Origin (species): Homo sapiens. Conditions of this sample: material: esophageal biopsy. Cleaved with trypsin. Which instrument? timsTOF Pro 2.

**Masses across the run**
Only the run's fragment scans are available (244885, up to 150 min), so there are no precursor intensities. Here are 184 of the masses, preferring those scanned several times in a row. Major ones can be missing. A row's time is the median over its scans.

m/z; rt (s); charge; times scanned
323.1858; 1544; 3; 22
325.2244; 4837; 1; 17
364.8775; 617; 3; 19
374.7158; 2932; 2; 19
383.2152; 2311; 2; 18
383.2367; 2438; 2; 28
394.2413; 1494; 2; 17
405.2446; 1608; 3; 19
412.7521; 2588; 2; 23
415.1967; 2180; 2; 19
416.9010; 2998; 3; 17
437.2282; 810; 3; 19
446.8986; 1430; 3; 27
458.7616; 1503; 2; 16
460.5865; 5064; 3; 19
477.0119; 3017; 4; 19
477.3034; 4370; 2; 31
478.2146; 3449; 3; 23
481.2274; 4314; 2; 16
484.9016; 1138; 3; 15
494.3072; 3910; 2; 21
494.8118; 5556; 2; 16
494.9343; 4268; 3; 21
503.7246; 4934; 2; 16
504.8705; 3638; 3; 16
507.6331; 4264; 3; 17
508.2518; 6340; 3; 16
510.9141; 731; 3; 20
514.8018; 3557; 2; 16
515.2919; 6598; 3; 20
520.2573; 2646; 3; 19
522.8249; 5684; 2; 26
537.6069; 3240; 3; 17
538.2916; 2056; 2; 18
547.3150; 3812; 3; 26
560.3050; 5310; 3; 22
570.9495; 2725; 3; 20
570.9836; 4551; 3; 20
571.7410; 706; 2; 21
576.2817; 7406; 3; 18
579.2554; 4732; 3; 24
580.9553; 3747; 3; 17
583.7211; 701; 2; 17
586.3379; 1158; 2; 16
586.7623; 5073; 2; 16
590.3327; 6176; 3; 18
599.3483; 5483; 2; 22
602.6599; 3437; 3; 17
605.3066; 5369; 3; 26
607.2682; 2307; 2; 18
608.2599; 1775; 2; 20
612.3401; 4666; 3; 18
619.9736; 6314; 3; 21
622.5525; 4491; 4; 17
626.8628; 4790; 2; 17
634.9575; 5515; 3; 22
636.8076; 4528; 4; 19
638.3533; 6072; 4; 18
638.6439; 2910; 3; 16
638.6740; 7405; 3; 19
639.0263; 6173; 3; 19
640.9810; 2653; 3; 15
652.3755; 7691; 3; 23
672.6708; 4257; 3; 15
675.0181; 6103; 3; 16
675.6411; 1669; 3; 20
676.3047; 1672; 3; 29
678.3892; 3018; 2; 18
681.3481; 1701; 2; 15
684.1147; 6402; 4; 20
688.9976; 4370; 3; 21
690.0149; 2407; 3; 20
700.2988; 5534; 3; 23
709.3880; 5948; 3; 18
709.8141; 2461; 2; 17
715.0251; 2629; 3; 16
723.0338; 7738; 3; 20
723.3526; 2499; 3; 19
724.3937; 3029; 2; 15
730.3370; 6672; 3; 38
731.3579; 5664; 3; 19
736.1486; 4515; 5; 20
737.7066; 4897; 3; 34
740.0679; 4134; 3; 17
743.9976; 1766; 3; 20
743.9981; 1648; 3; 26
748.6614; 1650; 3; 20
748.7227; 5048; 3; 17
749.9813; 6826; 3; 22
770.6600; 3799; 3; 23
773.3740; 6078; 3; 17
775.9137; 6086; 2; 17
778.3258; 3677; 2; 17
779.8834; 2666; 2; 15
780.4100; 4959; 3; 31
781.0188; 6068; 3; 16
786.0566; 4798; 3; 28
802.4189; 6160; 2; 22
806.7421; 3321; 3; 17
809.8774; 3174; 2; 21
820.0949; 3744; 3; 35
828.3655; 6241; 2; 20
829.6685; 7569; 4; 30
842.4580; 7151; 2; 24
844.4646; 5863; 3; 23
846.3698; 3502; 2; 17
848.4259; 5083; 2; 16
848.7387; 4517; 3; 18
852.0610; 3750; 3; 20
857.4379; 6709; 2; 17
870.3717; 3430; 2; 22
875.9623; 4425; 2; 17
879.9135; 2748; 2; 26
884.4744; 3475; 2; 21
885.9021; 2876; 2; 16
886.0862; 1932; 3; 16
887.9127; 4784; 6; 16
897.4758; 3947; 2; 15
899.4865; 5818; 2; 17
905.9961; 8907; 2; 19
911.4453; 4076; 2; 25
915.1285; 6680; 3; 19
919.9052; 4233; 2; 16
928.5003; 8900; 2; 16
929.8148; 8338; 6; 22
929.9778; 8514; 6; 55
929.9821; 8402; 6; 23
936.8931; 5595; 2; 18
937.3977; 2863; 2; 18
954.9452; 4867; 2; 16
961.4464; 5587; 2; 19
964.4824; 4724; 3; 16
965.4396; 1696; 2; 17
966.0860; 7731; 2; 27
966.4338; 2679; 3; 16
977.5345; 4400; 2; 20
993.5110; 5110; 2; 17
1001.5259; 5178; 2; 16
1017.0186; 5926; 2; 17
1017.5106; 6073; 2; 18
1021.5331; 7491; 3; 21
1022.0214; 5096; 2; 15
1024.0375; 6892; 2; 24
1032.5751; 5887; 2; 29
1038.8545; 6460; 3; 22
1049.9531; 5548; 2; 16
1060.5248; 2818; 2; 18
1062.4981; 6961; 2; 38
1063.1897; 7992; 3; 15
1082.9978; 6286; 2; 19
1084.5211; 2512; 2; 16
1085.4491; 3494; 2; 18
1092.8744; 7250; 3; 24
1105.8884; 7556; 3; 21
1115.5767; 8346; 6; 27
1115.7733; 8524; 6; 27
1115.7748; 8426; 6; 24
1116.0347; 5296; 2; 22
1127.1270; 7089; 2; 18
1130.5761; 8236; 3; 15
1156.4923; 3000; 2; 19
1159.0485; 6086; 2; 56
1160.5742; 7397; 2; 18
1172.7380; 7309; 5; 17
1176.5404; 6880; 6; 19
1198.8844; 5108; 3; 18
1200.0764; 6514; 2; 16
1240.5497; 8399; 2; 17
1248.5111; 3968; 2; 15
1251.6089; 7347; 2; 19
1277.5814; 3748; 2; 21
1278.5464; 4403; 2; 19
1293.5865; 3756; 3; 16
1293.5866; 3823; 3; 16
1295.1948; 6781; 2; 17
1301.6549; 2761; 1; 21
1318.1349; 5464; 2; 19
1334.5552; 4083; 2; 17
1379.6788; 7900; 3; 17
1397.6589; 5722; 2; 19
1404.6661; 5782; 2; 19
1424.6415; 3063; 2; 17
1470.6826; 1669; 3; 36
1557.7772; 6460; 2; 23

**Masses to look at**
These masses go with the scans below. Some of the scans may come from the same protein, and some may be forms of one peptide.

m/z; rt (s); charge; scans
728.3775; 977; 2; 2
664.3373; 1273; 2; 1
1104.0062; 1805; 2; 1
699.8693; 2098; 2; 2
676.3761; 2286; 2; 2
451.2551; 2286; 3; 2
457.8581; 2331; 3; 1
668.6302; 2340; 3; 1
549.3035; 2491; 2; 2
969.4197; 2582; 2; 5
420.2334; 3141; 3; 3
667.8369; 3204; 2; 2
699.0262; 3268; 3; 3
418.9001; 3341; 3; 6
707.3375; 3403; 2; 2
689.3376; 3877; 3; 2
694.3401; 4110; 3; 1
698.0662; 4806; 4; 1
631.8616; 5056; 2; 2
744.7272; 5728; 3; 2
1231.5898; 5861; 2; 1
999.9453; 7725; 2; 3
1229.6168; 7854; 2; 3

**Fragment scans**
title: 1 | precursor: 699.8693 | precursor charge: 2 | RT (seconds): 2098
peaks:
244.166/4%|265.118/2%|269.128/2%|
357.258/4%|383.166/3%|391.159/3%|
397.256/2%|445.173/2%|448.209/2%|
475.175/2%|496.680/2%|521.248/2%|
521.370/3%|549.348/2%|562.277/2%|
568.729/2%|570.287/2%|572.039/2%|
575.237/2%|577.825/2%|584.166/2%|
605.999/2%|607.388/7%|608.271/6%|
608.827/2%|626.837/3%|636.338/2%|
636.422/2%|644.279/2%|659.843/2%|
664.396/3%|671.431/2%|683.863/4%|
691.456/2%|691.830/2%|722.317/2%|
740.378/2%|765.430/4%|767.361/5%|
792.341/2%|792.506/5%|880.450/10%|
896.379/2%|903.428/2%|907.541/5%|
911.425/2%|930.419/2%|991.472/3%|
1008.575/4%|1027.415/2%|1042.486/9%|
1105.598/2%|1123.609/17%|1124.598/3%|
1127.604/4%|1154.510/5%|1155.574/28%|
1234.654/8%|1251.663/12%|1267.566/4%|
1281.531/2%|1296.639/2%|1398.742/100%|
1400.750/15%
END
Ion assignments:
244.166 y2 +PK
607.388 y5 +HLL
792.506 y7 +GK
907.541 y8 +D
1008.575 y9 +T
1123.609 y10 +D
1251.663 y11 +Q
391.159 b3 +FQD
792.341 b7
1042.486 b9 +HL
1155.574 b10 +L
1105.598 y10-H2O
1234.654 y11-NH3
475.175 b4-NH3
Best match: FQDTDGKHLLPK
Estimated confidence: high, 99%
Protein: 6-phosphogluconate dehydrogenase, decarboxylating (PGD, P52209)

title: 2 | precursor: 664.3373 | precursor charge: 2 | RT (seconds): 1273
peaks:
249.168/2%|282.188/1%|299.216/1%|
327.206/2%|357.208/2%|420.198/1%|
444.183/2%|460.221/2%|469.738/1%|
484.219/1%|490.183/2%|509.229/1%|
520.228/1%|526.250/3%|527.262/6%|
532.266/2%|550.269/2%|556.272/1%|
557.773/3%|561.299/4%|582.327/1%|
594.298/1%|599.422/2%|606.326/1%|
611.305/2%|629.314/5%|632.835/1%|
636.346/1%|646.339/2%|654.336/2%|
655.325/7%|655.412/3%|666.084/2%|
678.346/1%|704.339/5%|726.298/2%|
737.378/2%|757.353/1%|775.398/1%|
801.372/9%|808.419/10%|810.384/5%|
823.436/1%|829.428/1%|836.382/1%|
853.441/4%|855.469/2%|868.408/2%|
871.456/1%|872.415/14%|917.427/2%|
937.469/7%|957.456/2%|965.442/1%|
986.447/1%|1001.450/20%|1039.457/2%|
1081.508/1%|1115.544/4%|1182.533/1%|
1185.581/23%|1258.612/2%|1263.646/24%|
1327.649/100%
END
Ion assignments:
526.250 y4
654.336 y5 +K
801.372 y6 +M[+15.9949]
872.415 y7 +A
1001.450 y8 +E
557.773 y9 2+ +L
1185.581 y10 +A
327.206 b4
917.427 b9
509.229 y4-NH3
636.346 y5-H2O
737.378 y6-CH4SO
808.419 y7-CH4SO
853.441 b9-CH4SO
655.325 p-H2O 2+
1327.649 p
Best match: AAALEAM[+15.9949]KDYTK
Estimated confidence: fairly high, 90%
Protein: Stress-induced-phosphoprotein 1 (STIP1, P31948)

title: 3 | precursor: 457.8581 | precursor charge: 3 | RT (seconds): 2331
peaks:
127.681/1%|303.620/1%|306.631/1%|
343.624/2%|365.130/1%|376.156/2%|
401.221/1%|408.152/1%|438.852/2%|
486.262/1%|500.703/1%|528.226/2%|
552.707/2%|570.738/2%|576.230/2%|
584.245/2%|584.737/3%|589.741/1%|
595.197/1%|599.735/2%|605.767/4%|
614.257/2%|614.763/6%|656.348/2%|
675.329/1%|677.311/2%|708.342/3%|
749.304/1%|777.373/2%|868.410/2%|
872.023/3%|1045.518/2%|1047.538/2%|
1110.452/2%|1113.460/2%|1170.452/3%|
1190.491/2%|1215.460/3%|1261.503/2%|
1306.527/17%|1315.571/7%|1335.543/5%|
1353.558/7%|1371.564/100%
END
Ion assignments:
614.257 y11 2+
438.852 y12 3+ +S
1110.452 b11
376.156 y3-NH3
1371.564 p
Best match: GSMPAYSGNNMDK
Estimated confidence: low, 60%
Protein: Plasma membrane ascorbate-dependent reductase CYBRD1 (CYBRD1, Q53TN4), if the peptide is right

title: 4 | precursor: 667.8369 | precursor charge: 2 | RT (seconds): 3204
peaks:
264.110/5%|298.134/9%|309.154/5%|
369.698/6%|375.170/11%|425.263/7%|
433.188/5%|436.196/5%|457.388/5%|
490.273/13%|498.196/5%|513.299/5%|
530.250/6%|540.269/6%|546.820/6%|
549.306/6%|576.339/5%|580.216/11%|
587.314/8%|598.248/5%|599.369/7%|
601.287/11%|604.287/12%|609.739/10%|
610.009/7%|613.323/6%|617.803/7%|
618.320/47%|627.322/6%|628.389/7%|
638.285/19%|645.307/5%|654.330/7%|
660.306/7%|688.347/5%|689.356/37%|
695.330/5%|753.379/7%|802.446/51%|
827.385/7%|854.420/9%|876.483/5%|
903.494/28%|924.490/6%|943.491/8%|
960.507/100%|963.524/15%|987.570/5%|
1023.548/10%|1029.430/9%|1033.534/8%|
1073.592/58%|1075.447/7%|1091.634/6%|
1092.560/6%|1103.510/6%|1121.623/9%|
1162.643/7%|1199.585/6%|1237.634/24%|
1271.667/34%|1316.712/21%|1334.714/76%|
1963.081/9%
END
Ion assignments:
618.320 y6
689.356 y7 +A
802.446 y8 +L
903.494 y9 +T
960.507 y10 +G
1073.592 y11 +L
375.170 b3 +NM[+15.9949]L
601.287 y6-NH3
943.491 y10-NH3
Best match: NM[+15.9949]LGTLAGAN[+0.9840]SLR
Estimated confidence: fairly high, 90%
Protein: Plakophilin-1 (PKP1, Q13835)

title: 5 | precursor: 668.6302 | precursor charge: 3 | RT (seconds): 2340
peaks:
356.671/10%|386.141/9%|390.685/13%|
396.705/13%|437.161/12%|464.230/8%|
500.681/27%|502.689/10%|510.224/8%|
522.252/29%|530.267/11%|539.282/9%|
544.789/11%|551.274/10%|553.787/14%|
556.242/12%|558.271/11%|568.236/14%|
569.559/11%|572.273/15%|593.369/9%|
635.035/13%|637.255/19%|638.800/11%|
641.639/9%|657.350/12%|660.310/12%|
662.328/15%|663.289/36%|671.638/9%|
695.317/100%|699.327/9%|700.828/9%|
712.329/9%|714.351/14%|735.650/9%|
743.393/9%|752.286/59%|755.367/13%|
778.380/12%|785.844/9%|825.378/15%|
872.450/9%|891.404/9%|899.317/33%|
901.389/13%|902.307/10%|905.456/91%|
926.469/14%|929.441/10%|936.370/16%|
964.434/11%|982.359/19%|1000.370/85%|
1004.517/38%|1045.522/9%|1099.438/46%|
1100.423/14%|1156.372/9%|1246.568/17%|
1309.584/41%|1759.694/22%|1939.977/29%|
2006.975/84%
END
Ion assignments:
899.317 y7
1000.370 y8 +T
500.681 y8 2+
1099.438 y9 +V
1309.584 y11 +PL
695.317 b6
905.456 b8 +PL
1004.517 b9 +V
982.359 y8-H2O
Best match: KAM[+15.9949]GYQPLVTM[+31.9898]DDAMER
Estimated confidence: very low, 25%
Other possibilities: KAM[+15.9949]GYQPLVTMDDAM[+31.9898]ER (very low, 10%)
Protein: Sterol-4-alpha-carboxylate 3-dehydrogenase, decarboxylating (NSDHL, Q15738), if the peptide is right

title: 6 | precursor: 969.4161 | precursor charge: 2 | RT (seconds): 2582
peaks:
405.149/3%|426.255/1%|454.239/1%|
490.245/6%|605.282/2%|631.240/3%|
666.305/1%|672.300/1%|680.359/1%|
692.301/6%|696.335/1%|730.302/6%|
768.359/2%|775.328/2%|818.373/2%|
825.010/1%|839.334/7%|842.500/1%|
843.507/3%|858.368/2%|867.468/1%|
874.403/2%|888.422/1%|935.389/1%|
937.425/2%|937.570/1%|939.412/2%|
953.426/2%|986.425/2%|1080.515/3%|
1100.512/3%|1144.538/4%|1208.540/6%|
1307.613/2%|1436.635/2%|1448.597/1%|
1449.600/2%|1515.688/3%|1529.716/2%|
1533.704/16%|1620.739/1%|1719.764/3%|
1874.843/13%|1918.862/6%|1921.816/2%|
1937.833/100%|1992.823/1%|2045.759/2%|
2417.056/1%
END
Ion assignments:
839.334 y7
1208.540 y10 +QQI
1307.613 y11 +V
1436.635 y12 +E
1533.704 y13 +P
1719.764 y15 +AD
405.149 b4
631.240 b6 +PE
730.302 b7 +V
858.368 b8 +Q
986.425 b9 +Q
935.389 y8-NH3
1515.688 y13-H2O
666.305 b7-CH4SO
937.425 p-CH4SO 2+
1937.833 p
Best match: AM[+15.9949]ADPEVQQIM[+31.9898]SDPAMR
Estimated confidence: low, 55%
Other possibilities: AM[+15.9949]ADPEVQQIMSDPAM[+31.9898]R (very low, 35%)
Protein: Stress-induced-phosphoprotein 1 (STIP1, P31948)

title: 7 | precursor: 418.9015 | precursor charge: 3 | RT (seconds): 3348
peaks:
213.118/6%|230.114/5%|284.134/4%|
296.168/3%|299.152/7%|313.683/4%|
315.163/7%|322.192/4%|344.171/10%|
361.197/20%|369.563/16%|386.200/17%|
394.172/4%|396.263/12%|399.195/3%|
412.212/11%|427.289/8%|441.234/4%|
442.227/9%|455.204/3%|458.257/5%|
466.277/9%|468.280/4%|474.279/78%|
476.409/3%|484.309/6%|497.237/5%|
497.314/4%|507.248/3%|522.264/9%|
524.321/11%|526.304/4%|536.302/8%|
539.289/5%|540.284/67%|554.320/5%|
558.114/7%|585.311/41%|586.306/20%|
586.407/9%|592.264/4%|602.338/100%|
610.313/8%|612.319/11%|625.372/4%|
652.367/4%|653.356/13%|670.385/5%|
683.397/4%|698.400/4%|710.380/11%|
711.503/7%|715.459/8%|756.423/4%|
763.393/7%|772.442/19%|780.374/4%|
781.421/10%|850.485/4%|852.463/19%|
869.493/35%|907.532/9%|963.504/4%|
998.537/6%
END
Ion assignments:
361.197 y2 +WR
474.279 y3 +I
602.338 y4 +Q
772.442 y6 +GL
869.493 y7 +P
998.537 y8 +E
386.200 b4
653.356 b7 +PGL
781.421 b8 +Q
344.171 y2-NH3
585.311 y4-NH3
698.400 y5-NH3
852.463 y7-NH3
522.264 b6-H2O
315.163 int GKE
Best match: AGKEPGLQIWR
Estimated confidence: high, 99%
Protein: Gelsolin (GSN, P06396)

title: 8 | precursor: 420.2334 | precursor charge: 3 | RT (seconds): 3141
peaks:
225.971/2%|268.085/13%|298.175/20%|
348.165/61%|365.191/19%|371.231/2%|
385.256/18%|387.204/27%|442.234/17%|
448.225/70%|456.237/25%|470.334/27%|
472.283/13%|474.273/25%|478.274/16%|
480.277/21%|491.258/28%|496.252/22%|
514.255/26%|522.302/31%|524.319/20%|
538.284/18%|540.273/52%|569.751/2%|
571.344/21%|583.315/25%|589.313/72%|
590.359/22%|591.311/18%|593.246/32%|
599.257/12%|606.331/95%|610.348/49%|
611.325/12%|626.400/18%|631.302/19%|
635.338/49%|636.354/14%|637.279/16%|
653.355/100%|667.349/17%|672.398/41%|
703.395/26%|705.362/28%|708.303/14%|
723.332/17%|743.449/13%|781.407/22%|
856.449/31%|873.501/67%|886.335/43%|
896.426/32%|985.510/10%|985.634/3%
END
Compared with scan 7, this peptide measures about 4.00 Da heavier. Recurring here: scan 7's b7 and b8. Shifted by that mass: scan 7's y2 to 365.191, y3 to 478.274, y4 to 606.331.
Ion assignments:
365.191 y2 +W[+3.9949]R
478.274 y3 +I
606.331 y4 +Q
540.273 b6
653.355 b7 +L
781.407 b8 +Q
348.165 y2-NH3
589.313 y4-NH3
856.449 y7-NH3
985.510 y8-NH3
635.338 b7-H2O
Best match: AGKEPGLQIW[+3.9949]R
Estimated confidence: fairly high, 90%
Protein: Gelsolin (GSN, P06396)

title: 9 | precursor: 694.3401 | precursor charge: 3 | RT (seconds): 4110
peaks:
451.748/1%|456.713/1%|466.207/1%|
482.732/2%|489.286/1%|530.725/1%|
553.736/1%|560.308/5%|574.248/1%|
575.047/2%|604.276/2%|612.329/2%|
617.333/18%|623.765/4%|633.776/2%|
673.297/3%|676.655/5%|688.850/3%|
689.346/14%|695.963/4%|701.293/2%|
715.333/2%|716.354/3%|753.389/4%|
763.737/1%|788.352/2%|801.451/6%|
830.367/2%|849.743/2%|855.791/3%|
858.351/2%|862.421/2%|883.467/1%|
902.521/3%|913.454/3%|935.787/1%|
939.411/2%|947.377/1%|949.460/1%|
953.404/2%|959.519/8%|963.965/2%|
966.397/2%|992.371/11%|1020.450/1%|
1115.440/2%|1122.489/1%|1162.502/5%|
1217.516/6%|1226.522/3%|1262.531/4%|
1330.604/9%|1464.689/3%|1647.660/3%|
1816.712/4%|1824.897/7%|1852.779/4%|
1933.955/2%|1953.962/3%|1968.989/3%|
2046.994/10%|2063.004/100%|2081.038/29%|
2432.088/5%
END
Ion assignments:
489.286 y4
560.308 y5 +A
617.333 y6 +G
801.451 y8 +LA
902.521 y9 +T
451.748 y9 2+
959.519 y10 +G
753.389 y14 2+
1824.897 y17 +GFD
1122.489 b9
1464.689 b13
992.371 b8-NH3
1162.502 b10-NH3
1262.531 b11-H2O
788.352 b15-NH3 2+
Best match: QQGFDRNM[+31.9898]LGTLAGANSLR
Estimated confidence: low, 40%
Protein: Plakophilin-1 (PKP1, Q13835), if the peptide is right

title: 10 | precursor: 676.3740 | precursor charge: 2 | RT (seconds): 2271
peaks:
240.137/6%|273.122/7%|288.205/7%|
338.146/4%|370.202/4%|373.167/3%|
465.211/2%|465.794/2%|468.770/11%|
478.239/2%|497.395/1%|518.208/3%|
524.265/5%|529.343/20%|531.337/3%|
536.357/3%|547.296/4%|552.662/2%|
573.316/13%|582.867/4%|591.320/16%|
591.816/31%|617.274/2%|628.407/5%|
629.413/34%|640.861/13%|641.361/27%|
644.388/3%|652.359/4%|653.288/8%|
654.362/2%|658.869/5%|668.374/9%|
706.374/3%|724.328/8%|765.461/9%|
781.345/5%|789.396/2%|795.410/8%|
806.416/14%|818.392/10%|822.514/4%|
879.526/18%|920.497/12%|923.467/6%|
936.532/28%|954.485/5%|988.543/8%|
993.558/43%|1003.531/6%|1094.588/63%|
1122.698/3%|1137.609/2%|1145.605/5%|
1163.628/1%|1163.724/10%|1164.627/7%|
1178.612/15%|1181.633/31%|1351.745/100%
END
Ion assignments:
288.205 y2 +LR
529.343 y4 +QL
628.407 y5 +V
765.461 y6 +H
879.526 y8 +GG
936.532 y9 +G
468.770 y9 2+
993.558 y10 +G
1094.588 y11 +T
1181.633 y12 +S
591.320 y12 2+
640.861 y13 2+ +V
724.328 b9
1163.628 y12-H2O
1164.627 y12-NH3
240.137 b3-H2O
524.265 b12-NH3 2+
1351.745 p
Best match: AVSTGGGGHVQLLR
Estimated confidence: high, 99%
Protein: Polyunsaturated fatty acid lipoxygenase ALOX12 (ALOX12, P18054)

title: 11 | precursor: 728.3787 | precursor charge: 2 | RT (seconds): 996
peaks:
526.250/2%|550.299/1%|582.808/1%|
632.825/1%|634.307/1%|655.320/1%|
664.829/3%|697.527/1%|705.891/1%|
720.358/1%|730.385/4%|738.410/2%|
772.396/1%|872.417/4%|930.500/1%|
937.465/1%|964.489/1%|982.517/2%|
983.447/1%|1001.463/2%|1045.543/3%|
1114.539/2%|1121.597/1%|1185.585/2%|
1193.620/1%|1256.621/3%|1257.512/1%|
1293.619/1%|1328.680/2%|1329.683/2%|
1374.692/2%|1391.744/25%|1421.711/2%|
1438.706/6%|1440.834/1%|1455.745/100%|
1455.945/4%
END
Against scan 2, the neutral mass is about 128.08 Da heavier. Shared peaks include scan 2's y4, y7, y8 and y10.
Ion assignments:
526.250 y4
872.417 y7 +AM[+15.9949]K
1001.463 y8 +E
1114.539 y9 +L
1185.585 y10 +A
1256.621 y11 +A
930.500 b9
1045.543 b10 +D
655.320 b12 2+ +YT
937.465 y8-CH4SO
983.447 y8-H2O
738.410 b8-CH4SO
1455.745 p
Best match: KAAALEAM[+15.9949]KDYTK
Estimated confidence: fairly high, 90%
Protein: Stress-induced-phosphoprotein 1 (STIP1, P31948)

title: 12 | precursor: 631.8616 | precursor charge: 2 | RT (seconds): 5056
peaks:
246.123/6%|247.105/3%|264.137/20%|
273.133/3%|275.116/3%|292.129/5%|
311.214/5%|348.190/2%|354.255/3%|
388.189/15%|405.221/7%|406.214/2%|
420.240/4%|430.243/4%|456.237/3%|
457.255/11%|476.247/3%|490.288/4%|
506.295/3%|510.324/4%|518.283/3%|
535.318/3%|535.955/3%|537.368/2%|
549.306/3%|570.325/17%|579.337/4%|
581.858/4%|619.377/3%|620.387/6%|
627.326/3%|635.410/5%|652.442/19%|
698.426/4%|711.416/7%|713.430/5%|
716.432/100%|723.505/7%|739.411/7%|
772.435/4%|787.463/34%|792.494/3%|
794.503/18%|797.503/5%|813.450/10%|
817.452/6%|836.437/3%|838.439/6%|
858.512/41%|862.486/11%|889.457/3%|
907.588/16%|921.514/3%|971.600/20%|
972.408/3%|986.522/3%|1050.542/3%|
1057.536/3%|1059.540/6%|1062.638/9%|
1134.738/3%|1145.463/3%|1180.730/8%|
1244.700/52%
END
Ion assignments:
506.295 y4
619.377 y5 +L
716.432 y6 +P
787.463 y7 +A
858.512 y8 +A
971.600 y9 +L
292.129 b2 +QY
405.221 b3 +L
476.247 b4 +A
794.503 y8-CH4SO
907.588 y9-CH4SO
388.189 b3-NH3
627.326 b6-NH3
739.411 b7-H2O
264.137 a2
348.190 int YLA
570.325 int PLVM[+15.9949]L
Best match: QYLAAPLVM[+15.9949]LK
Estimated confidence: high, 99%
Protein: Polyunsaturated fatty acid lipoxygenase ALOX12 (ALOX12, P18054)

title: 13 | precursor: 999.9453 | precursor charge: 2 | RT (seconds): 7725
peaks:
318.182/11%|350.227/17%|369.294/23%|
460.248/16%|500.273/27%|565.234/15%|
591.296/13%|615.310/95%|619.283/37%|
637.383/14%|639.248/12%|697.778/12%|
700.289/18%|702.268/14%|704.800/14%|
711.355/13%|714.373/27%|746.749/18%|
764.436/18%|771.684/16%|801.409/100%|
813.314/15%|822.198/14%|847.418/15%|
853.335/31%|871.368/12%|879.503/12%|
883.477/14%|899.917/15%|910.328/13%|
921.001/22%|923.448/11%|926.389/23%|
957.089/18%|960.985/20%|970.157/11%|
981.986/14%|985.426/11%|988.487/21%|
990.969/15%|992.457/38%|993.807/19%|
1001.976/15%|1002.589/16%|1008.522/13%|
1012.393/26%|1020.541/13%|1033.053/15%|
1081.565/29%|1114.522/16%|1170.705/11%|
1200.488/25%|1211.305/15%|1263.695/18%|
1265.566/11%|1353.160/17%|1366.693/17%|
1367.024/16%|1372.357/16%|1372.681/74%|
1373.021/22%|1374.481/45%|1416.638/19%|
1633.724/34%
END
Ion assignments:
500.273 y4
615.310 y5 +D
714.373 y6 +V
801.409 y7 +S
1265.566 y10 +DYW
926.389 y15 2+
318.182 b3 +FLG
619.283 b5 +WD
1012.393 b8 +DDY
Best match: FLGWDDDYWSVDPLDR
Estimated confidence: high, 99%
Protein: Gelsolin (GSN, P06396)

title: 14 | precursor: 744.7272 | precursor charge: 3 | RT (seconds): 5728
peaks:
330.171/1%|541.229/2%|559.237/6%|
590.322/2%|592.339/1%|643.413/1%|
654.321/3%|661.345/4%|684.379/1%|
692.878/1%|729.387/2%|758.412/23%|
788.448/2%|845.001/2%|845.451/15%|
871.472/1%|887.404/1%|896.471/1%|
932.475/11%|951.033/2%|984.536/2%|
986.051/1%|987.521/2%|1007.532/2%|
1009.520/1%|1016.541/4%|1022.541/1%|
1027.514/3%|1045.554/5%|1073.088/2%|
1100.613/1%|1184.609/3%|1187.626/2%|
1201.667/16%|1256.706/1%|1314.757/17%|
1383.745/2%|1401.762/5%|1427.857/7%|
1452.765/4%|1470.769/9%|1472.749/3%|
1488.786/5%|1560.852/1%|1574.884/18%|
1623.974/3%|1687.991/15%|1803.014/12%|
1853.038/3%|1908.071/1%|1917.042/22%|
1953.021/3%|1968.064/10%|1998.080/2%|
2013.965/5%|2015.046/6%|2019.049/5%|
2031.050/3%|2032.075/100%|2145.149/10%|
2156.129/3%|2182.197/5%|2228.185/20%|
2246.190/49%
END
Ion assignments:
1187.626 y9
1917.042 y15
2032.075 y16 +D
1016.541 y16 2+
2145.149 y17 +L
1073.088 y17 2+
932.475 b8
1045.554 b9 +I
2015.046 y16-NH3
1007.532 y16-H2O 2+
1488.786 b13-H2O
Best match: SLDPFKPFIIFSNRH[+15.9949]EIR
Estimated confidence: very low, 25%
Protein: Prolow-density lipoprotein receptor-related protein 1 (LRP1, Q07954), if the peptide is right

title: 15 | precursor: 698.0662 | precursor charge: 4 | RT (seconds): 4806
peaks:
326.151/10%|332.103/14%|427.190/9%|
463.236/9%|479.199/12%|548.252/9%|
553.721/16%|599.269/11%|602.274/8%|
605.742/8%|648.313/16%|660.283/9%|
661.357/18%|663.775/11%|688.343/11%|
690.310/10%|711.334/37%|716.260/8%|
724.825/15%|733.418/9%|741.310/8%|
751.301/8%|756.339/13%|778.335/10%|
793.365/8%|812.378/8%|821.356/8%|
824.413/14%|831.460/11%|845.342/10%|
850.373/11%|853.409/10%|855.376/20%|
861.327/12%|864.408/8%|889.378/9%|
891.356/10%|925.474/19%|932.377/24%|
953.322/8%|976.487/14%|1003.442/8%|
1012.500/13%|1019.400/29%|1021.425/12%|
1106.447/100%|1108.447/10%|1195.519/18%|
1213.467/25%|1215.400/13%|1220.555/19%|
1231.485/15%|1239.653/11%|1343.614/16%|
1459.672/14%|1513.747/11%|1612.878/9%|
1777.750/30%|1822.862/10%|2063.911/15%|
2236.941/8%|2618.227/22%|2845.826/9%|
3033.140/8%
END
Ion assignments:
925.474 y7
463.236 y7 2+
1012.500 y8 +S
1220.555 y19 2+
778.335 b5
1777.750 b13
889.378 b13 2+
Best match: YWQHYHQAMAWM[+15.9949]QSHHNAYRK
Estimated confidence: very low, 30%
Other possibilities: YWQHYHQAM[+15.9949]AWMQSHHNAYRK (very low, 25%)
Protein: Gem-associated protein 8 (GEMIN8, Q9NWZ8), if the peptide is right

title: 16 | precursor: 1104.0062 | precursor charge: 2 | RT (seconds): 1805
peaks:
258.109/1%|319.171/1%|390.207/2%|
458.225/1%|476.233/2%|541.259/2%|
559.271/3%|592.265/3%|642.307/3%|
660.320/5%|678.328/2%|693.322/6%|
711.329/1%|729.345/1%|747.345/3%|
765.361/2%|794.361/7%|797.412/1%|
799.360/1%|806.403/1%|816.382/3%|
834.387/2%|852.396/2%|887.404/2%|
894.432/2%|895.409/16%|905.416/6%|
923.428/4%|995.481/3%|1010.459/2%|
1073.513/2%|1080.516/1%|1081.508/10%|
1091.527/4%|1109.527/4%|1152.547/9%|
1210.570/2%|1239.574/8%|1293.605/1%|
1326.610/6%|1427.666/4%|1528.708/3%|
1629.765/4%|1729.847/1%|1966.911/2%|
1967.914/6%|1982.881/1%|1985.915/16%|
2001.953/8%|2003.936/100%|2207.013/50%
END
Ion assignments: nothing assigned
Best match: unassigned

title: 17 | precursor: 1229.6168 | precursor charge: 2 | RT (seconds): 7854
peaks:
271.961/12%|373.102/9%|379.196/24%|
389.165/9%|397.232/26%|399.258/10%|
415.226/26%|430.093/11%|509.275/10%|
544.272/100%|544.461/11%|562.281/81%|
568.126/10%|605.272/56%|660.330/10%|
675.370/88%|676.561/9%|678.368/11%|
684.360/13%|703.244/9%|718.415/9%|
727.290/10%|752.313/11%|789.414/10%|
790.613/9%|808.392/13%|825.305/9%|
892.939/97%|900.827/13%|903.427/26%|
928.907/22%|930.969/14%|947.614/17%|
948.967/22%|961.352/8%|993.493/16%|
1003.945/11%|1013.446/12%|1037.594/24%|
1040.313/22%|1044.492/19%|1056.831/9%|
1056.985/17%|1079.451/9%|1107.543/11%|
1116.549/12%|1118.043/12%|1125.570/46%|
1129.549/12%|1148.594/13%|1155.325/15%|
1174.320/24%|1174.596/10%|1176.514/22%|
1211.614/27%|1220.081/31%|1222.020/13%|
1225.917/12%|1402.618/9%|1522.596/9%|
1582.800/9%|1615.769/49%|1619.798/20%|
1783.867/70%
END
Ion assignments:
605.272 y5
1176.514 y10
1615.769 y14
808.392 y14 2+
1783.867 y16 +PA
948.967 y17 2+ +L
1116.549 y20 2+ +TSF
415.226 b4
562.281 b5 +F
675.370 b6 +L
1107.543 y20-H2O 2+
544.272 b5-H2O
Best match: [+42.0106]-ALTSFLPAPTQLSQDQLEAEEK
Estimated confidence: fairly high, 90%
Protein: SNW domain-containing protein 1 (SNW1, Q13573)

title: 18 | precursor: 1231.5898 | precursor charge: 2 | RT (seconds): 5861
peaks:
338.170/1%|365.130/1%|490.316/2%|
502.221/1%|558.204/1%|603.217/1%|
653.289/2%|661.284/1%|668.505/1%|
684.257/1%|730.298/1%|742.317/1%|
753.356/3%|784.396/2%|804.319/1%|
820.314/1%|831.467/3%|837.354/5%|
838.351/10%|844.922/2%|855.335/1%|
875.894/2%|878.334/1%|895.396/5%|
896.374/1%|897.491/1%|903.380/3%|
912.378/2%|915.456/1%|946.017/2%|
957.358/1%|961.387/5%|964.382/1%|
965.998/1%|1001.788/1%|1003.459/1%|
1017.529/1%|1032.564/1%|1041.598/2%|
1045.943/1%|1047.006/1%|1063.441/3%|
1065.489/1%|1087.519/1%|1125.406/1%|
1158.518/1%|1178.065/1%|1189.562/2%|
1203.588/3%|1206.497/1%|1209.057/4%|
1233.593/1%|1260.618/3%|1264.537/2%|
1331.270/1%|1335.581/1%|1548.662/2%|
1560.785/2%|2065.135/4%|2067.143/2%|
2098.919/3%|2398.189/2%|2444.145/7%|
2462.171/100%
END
Ion assignments:
831.467 y8
1189.562 y11 +DEN
1260.618 y12 +A
804.319 b9
903.380 b10 +V
653.289 b8-CH4SO
2462.171 p
Best match: VSN[-17.0265]GAGTM[+15.9949]SVSLVADENPFAQGALK
Estimated confidence: very low, 35%
Protein: Gelsolin (GSN, P06396), if the peptide is right

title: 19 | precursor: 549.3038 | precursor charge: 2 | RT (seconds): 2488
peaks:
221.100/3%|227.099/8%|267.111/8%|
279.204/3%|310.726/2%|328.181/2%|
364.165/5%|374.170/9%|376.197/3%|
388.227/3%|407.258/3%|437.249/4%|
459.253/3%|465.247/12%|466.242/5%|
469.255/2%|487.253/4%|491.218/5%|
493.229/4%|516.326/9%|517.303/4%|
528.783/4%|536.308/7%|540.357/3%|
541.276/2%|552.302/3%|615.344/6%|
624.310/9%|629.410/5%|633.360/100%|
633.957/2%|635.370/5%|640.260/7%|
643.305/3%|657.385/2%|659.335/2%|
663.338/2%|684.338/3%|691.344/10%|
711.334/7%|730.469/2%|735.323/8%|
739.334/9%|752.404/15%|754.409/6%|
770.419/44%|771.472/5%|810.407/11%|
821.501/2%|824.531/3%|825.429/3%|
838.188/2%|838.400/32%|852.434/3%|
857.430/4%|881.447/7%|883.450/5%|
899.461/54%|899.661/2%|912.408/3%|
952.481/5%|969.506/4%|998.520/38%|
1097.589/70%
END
Ion assignments:
407.258 y3 +FLK
536.308 y4 +E
633.360 y5 +P
770.419 y6 +H
899.461 y7 +E
998.520 y8 +V
328.181 b3 +VVE
465.247 b4 +H
691.344 b6 +PE
838.400 b7 +F
615.344 y5-H2O
752.404 y6-H2O
881.447 y7-H2O
437.249 a4
267.111 int EH
374.170 int PEF
487.253 int PEFL
Best match: VVEHPEFLK
Estimated confidence: high, 99%
Protein: Gelsolin (GSN, P06396)

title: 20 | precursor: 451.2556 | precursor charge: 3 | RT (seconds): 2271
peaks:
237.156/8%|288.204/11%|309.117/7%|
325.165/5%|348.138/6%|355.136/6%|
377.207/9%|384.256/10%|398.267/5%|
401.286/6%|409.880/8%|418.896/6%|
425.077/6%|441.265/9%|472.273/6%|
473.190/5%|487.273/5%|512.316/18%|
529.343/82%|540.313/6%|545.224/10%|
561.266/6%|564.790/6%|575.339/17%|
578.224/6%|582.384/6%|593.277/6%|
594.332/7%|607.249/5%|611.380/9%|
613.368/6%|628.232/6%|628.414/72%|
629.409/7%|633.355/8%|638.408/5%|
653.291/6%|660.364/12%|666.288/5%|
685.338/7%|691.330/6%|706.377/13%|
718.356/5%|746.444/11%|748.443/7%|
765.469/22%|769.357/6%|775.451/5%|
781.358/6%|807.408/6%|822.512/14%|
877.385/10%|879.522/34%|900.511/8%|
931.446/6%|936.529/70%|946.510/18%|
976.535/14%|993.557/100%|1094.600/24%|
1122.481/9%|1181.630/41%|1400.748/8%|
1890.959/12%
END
Same neutral mass as scan 10, in a different charge state and at about the same time. The peaks in common include scan 10's y4, y5, y6, y8, y9, y10, y11 and y12.
Ion assignments:
288.204 y2 +LR
401.286 y3 +L
529.343 y4 +Q
628.414 y5 +V
765.469 y6 +H
879.522 y8 +GG
936.529 y9 +G
993.557 y10 +G
1094.600 y11 +T
1181.630 y12 +S
384.256 y3-NH3
512.316 y4-NH3
611.380 y5-NH3
748.443 y6-NH3
976.535 y10-NH3
Best match: AVSTGGGGHVQLLR
Estimated confidence: high, 99%
Protein: Polyunsaturated fatty acid lipoxygenase ALOX12 (ALOX12, P18054)

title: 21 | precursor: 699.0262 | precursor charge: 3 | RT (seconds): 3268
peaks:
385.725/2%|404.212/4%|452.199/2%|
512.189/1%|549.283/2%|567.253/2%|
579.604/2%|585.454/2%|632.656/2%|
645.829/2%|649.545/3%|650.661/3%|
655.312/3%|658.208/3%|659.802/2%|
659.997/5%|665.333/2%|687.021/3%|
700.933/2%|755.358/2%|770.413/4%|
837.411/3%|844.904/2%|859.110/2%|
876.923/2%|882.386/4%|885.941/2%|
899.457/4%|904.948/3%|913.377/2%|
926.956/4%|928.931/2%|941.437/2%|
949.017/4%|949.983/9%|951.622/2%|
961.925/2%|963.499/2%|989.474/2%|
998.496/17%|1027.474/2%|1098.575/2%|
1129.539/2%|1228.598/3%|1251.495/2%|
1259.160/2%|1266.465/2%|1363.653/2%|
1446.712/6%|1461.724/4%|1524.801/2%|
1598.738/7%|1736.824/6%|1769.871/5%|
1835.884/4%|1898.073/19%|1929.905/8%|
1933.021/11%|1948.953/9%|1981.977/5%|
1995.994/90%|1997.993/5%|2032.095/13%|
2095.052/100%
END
Relative to scan 19, this peptide measures about 997.46 Da heavier. Recurring here: scan 19's y6 and y7. Moved by the same mass: scan 19's b7 to 1835.884 (b16 here), y8 to 1995.994 (y17 here).
Ion assignments:
770.413 y6
899.457 y7 +E
1769.871 y15
949.983 y16 2+ +E
1995.994 y17 +P
998.496 y17 2+
549.283 b10 2+
844.904 b15 2+
1835.884 b16 +F
1948.953 b17 +L
2095.052 p
665.333 int PEARPN
Best match: VPEARPNSM[+15.9949]VVEHPEFLK
Estimated confidence: high, 99%
Protein: Gelsolin (GSN, P06396)

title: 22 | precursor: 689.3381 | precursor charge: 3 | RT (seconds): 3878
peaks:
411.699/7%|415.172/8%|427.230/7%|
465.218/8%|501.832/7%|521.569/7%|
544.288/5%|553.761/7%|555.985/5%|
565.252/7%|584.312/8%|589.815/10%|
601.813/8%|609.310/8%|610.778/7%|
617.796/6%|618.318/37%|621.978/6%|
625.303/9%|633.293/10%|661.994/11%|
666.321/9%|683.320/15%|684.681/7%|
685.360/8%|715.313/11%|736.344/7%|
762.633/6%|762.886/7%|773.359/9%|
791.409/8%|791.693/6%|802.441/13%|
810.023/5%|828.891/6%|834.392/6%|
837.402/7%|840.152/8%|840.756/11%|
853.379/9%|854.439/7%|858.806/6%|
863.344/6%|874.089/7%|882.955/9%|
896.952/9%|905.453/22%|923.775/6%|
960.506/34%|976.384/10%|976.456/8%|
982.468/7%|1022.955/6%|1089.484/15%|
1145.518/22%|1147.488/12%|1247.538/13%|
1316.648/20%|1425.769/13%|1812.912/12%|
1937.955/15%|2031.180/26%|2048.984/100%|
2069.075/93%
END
Relative to scan 4, the neutral mass is about 731.33 Da heavier. The peaks in common include that scan's y6, y8 and y10.
Ion assignments:
618.318 y6
802.441 y8 +LA
960.506 y10 +GT
905.453 y17 2+
1937.955 y18 +Q
553.761 b9 2+
601.813 y12-H2O 2+
1316.648 y13-H2O
896.952 y17-NH3 2+
715.313 b6-NH3
976.384 b8-NH3
1089.484 b9-NH3
1145.518 b10-H2O
1247.538 b11-NH3
837.402 b16-H2O 2+
Best match: QQGFDRNM[+15.9949]LGTLAGAN[+0.9840]SLR
Estimated confidence: medium, 80%
Protein: Plakophilin-1 (PKP1, Q13835), if the peptide is right

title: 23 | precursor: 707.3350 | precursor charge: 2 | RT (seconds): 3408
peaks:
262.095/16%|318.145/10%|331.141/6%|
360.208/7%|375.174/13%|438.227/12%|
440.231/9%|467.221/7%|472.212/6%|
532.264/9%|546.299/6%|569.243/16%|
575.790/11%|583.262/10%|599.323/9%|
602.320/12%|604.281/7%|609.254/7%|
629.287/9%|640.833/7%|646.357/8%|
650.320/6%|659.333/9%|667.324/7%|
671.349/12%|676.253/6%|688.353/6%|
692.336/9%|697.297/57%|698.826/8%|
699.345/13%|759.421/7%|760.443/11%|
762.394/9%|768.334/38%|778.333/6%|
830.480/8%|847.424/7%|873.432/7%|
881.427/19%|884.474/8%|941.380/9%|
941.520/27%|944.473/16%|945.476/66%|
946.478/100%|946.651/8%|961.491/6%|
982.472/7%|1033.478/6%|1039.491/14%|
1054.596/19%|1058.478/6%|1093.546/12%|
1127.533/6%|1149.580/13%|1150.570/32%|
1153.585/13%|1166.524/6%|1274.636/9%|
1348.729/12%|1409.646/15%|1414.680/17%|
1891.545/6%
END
Against scan 4, the neutral mass is about 79.00 Da heavier. Shared peaks include that scan's b3. Shifted by that mass: that scan's y7 to 768.334, y8 to 881.427, y9 to 982.472, y10 to 1039.491.
Ion assignments:
569.243 y4
697.297 y6 +GA
768.334 y7 +A
881.427 y8 +L
982.472 y9 +T
1039.491 y10 +G
650.320 y12 2+ +M[+15.9949]L
375.174 b3 +NM[+15.9949]L
599.323 y6-H3PO4
941.520 y10-H3PO4
1054.596 y11-H3PO4
629.287 b6-NH3
699.345 b7-H2O
698.826 p-NH3 2+
Best match: NM[+15.9949]LGTLAGANS[+79.9663]LR
Estimated confidence: fairly high, 90%
Protein: Plakophilin-1 (PKP1, Q13835)

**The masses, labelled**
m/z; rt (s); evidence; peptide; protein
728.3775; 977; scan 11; KAAALEAM[+15.9949]KDYTK; STIP1
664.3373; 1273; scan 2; AAALEAM[+15.9949]KDYTK; STIP1
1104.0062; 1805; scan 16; unassigned; -
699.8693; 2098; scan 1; FQDTDGKHLLPK; PGD
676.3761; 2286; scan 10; AVSTGGGGHVQLLR; ALOX12
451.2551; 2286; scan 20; AVSTGGGGHVQLLR; ALOX12
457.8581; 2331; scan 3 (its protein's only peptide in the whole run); GSMPAYSGNNMDK (uncertain); CYBRD1, if the peptide is right (rests on one peptide)
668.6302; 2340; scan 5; KAM[+15.9949]GYQPLVTM[+31.9898]DDAMER (only a guess); NSDHL, if the peptide is right
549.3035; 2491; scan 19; VVEHPEFLK; GSN
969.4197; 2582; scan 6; AM[+15.9949]ADPEVQQIM[+31.9898]SDPAMR (site uncertain); STIP1
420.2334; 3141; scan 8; AGKEPGLQIW[+3.9949]R; GSN
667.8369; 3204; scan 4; NM[+15.9949]LGTLAGAN[+0.9840]SLR; PKP1
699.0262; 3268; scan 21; VPEARPNSM[+15.9949]VVEHPEFLK; GSN
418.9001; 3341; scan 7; AGKEPGLQIWR; GSN
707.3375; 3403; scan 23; NM[+15.9949]LGTLAGANS[+79.9663]LR; PKP1
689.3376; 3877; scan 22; QQGFDRNM[+15.9949]LGTLAGAN[+0.9840]SLR (uncertain); PKP1, if the peptide is right
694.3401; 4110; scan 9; QQGFDRNM[+31.9898]LGTLAGANSLR (only a guess); PKP1, if the peptide is right
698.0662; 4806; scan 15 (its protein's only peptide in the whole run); YWQHYHQAMAWM[+15.9949]QSHHNAYRK (only a guess); GEMIN8, if the peptide is right (rests on one peptide)
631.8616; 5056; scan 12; QYLAAPLVM[+15.9949]LK; ALOX12
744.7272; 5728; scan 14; SLDPFKPFIIFSNRH[+15.9949]EIR (only a guess); LRP1, if the peptide is right
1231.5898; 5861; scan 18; VSN[-17.0265]GAGTM[+15.9949]SVSLVADENPFAQGALK (only a guess); GSN, if the peptide is right
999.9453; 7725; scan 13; FLGWDDDYWSVDPLDR; GSN
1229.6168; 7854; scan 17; [+42.0106]-ALTSFLPAPTQLSQDQLEAEEK; SNW1

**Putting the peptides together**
- Scans 2, 6 and 11: 3 peptides of Stress-induced-phosphoprotein 1 (STIP1, P31948). These scans cover residues 434-446 and 489-505 of its 543 residues.
- Scans 7, 8, 13, 19 and 21: 4 peptides of Gelsolin (GSN, P06396). These scans cover residues 44-72 and 760-775 of its 782 residues. Scan 18 may belong here too.
- Scans 10, 12 and 20: 2 peptides of Polyunsaturated fatty acid lipoxygenase ALOX12 (ALOX12, P18054). These scans cover residues 294-304 and 417-430 of its 663 residues.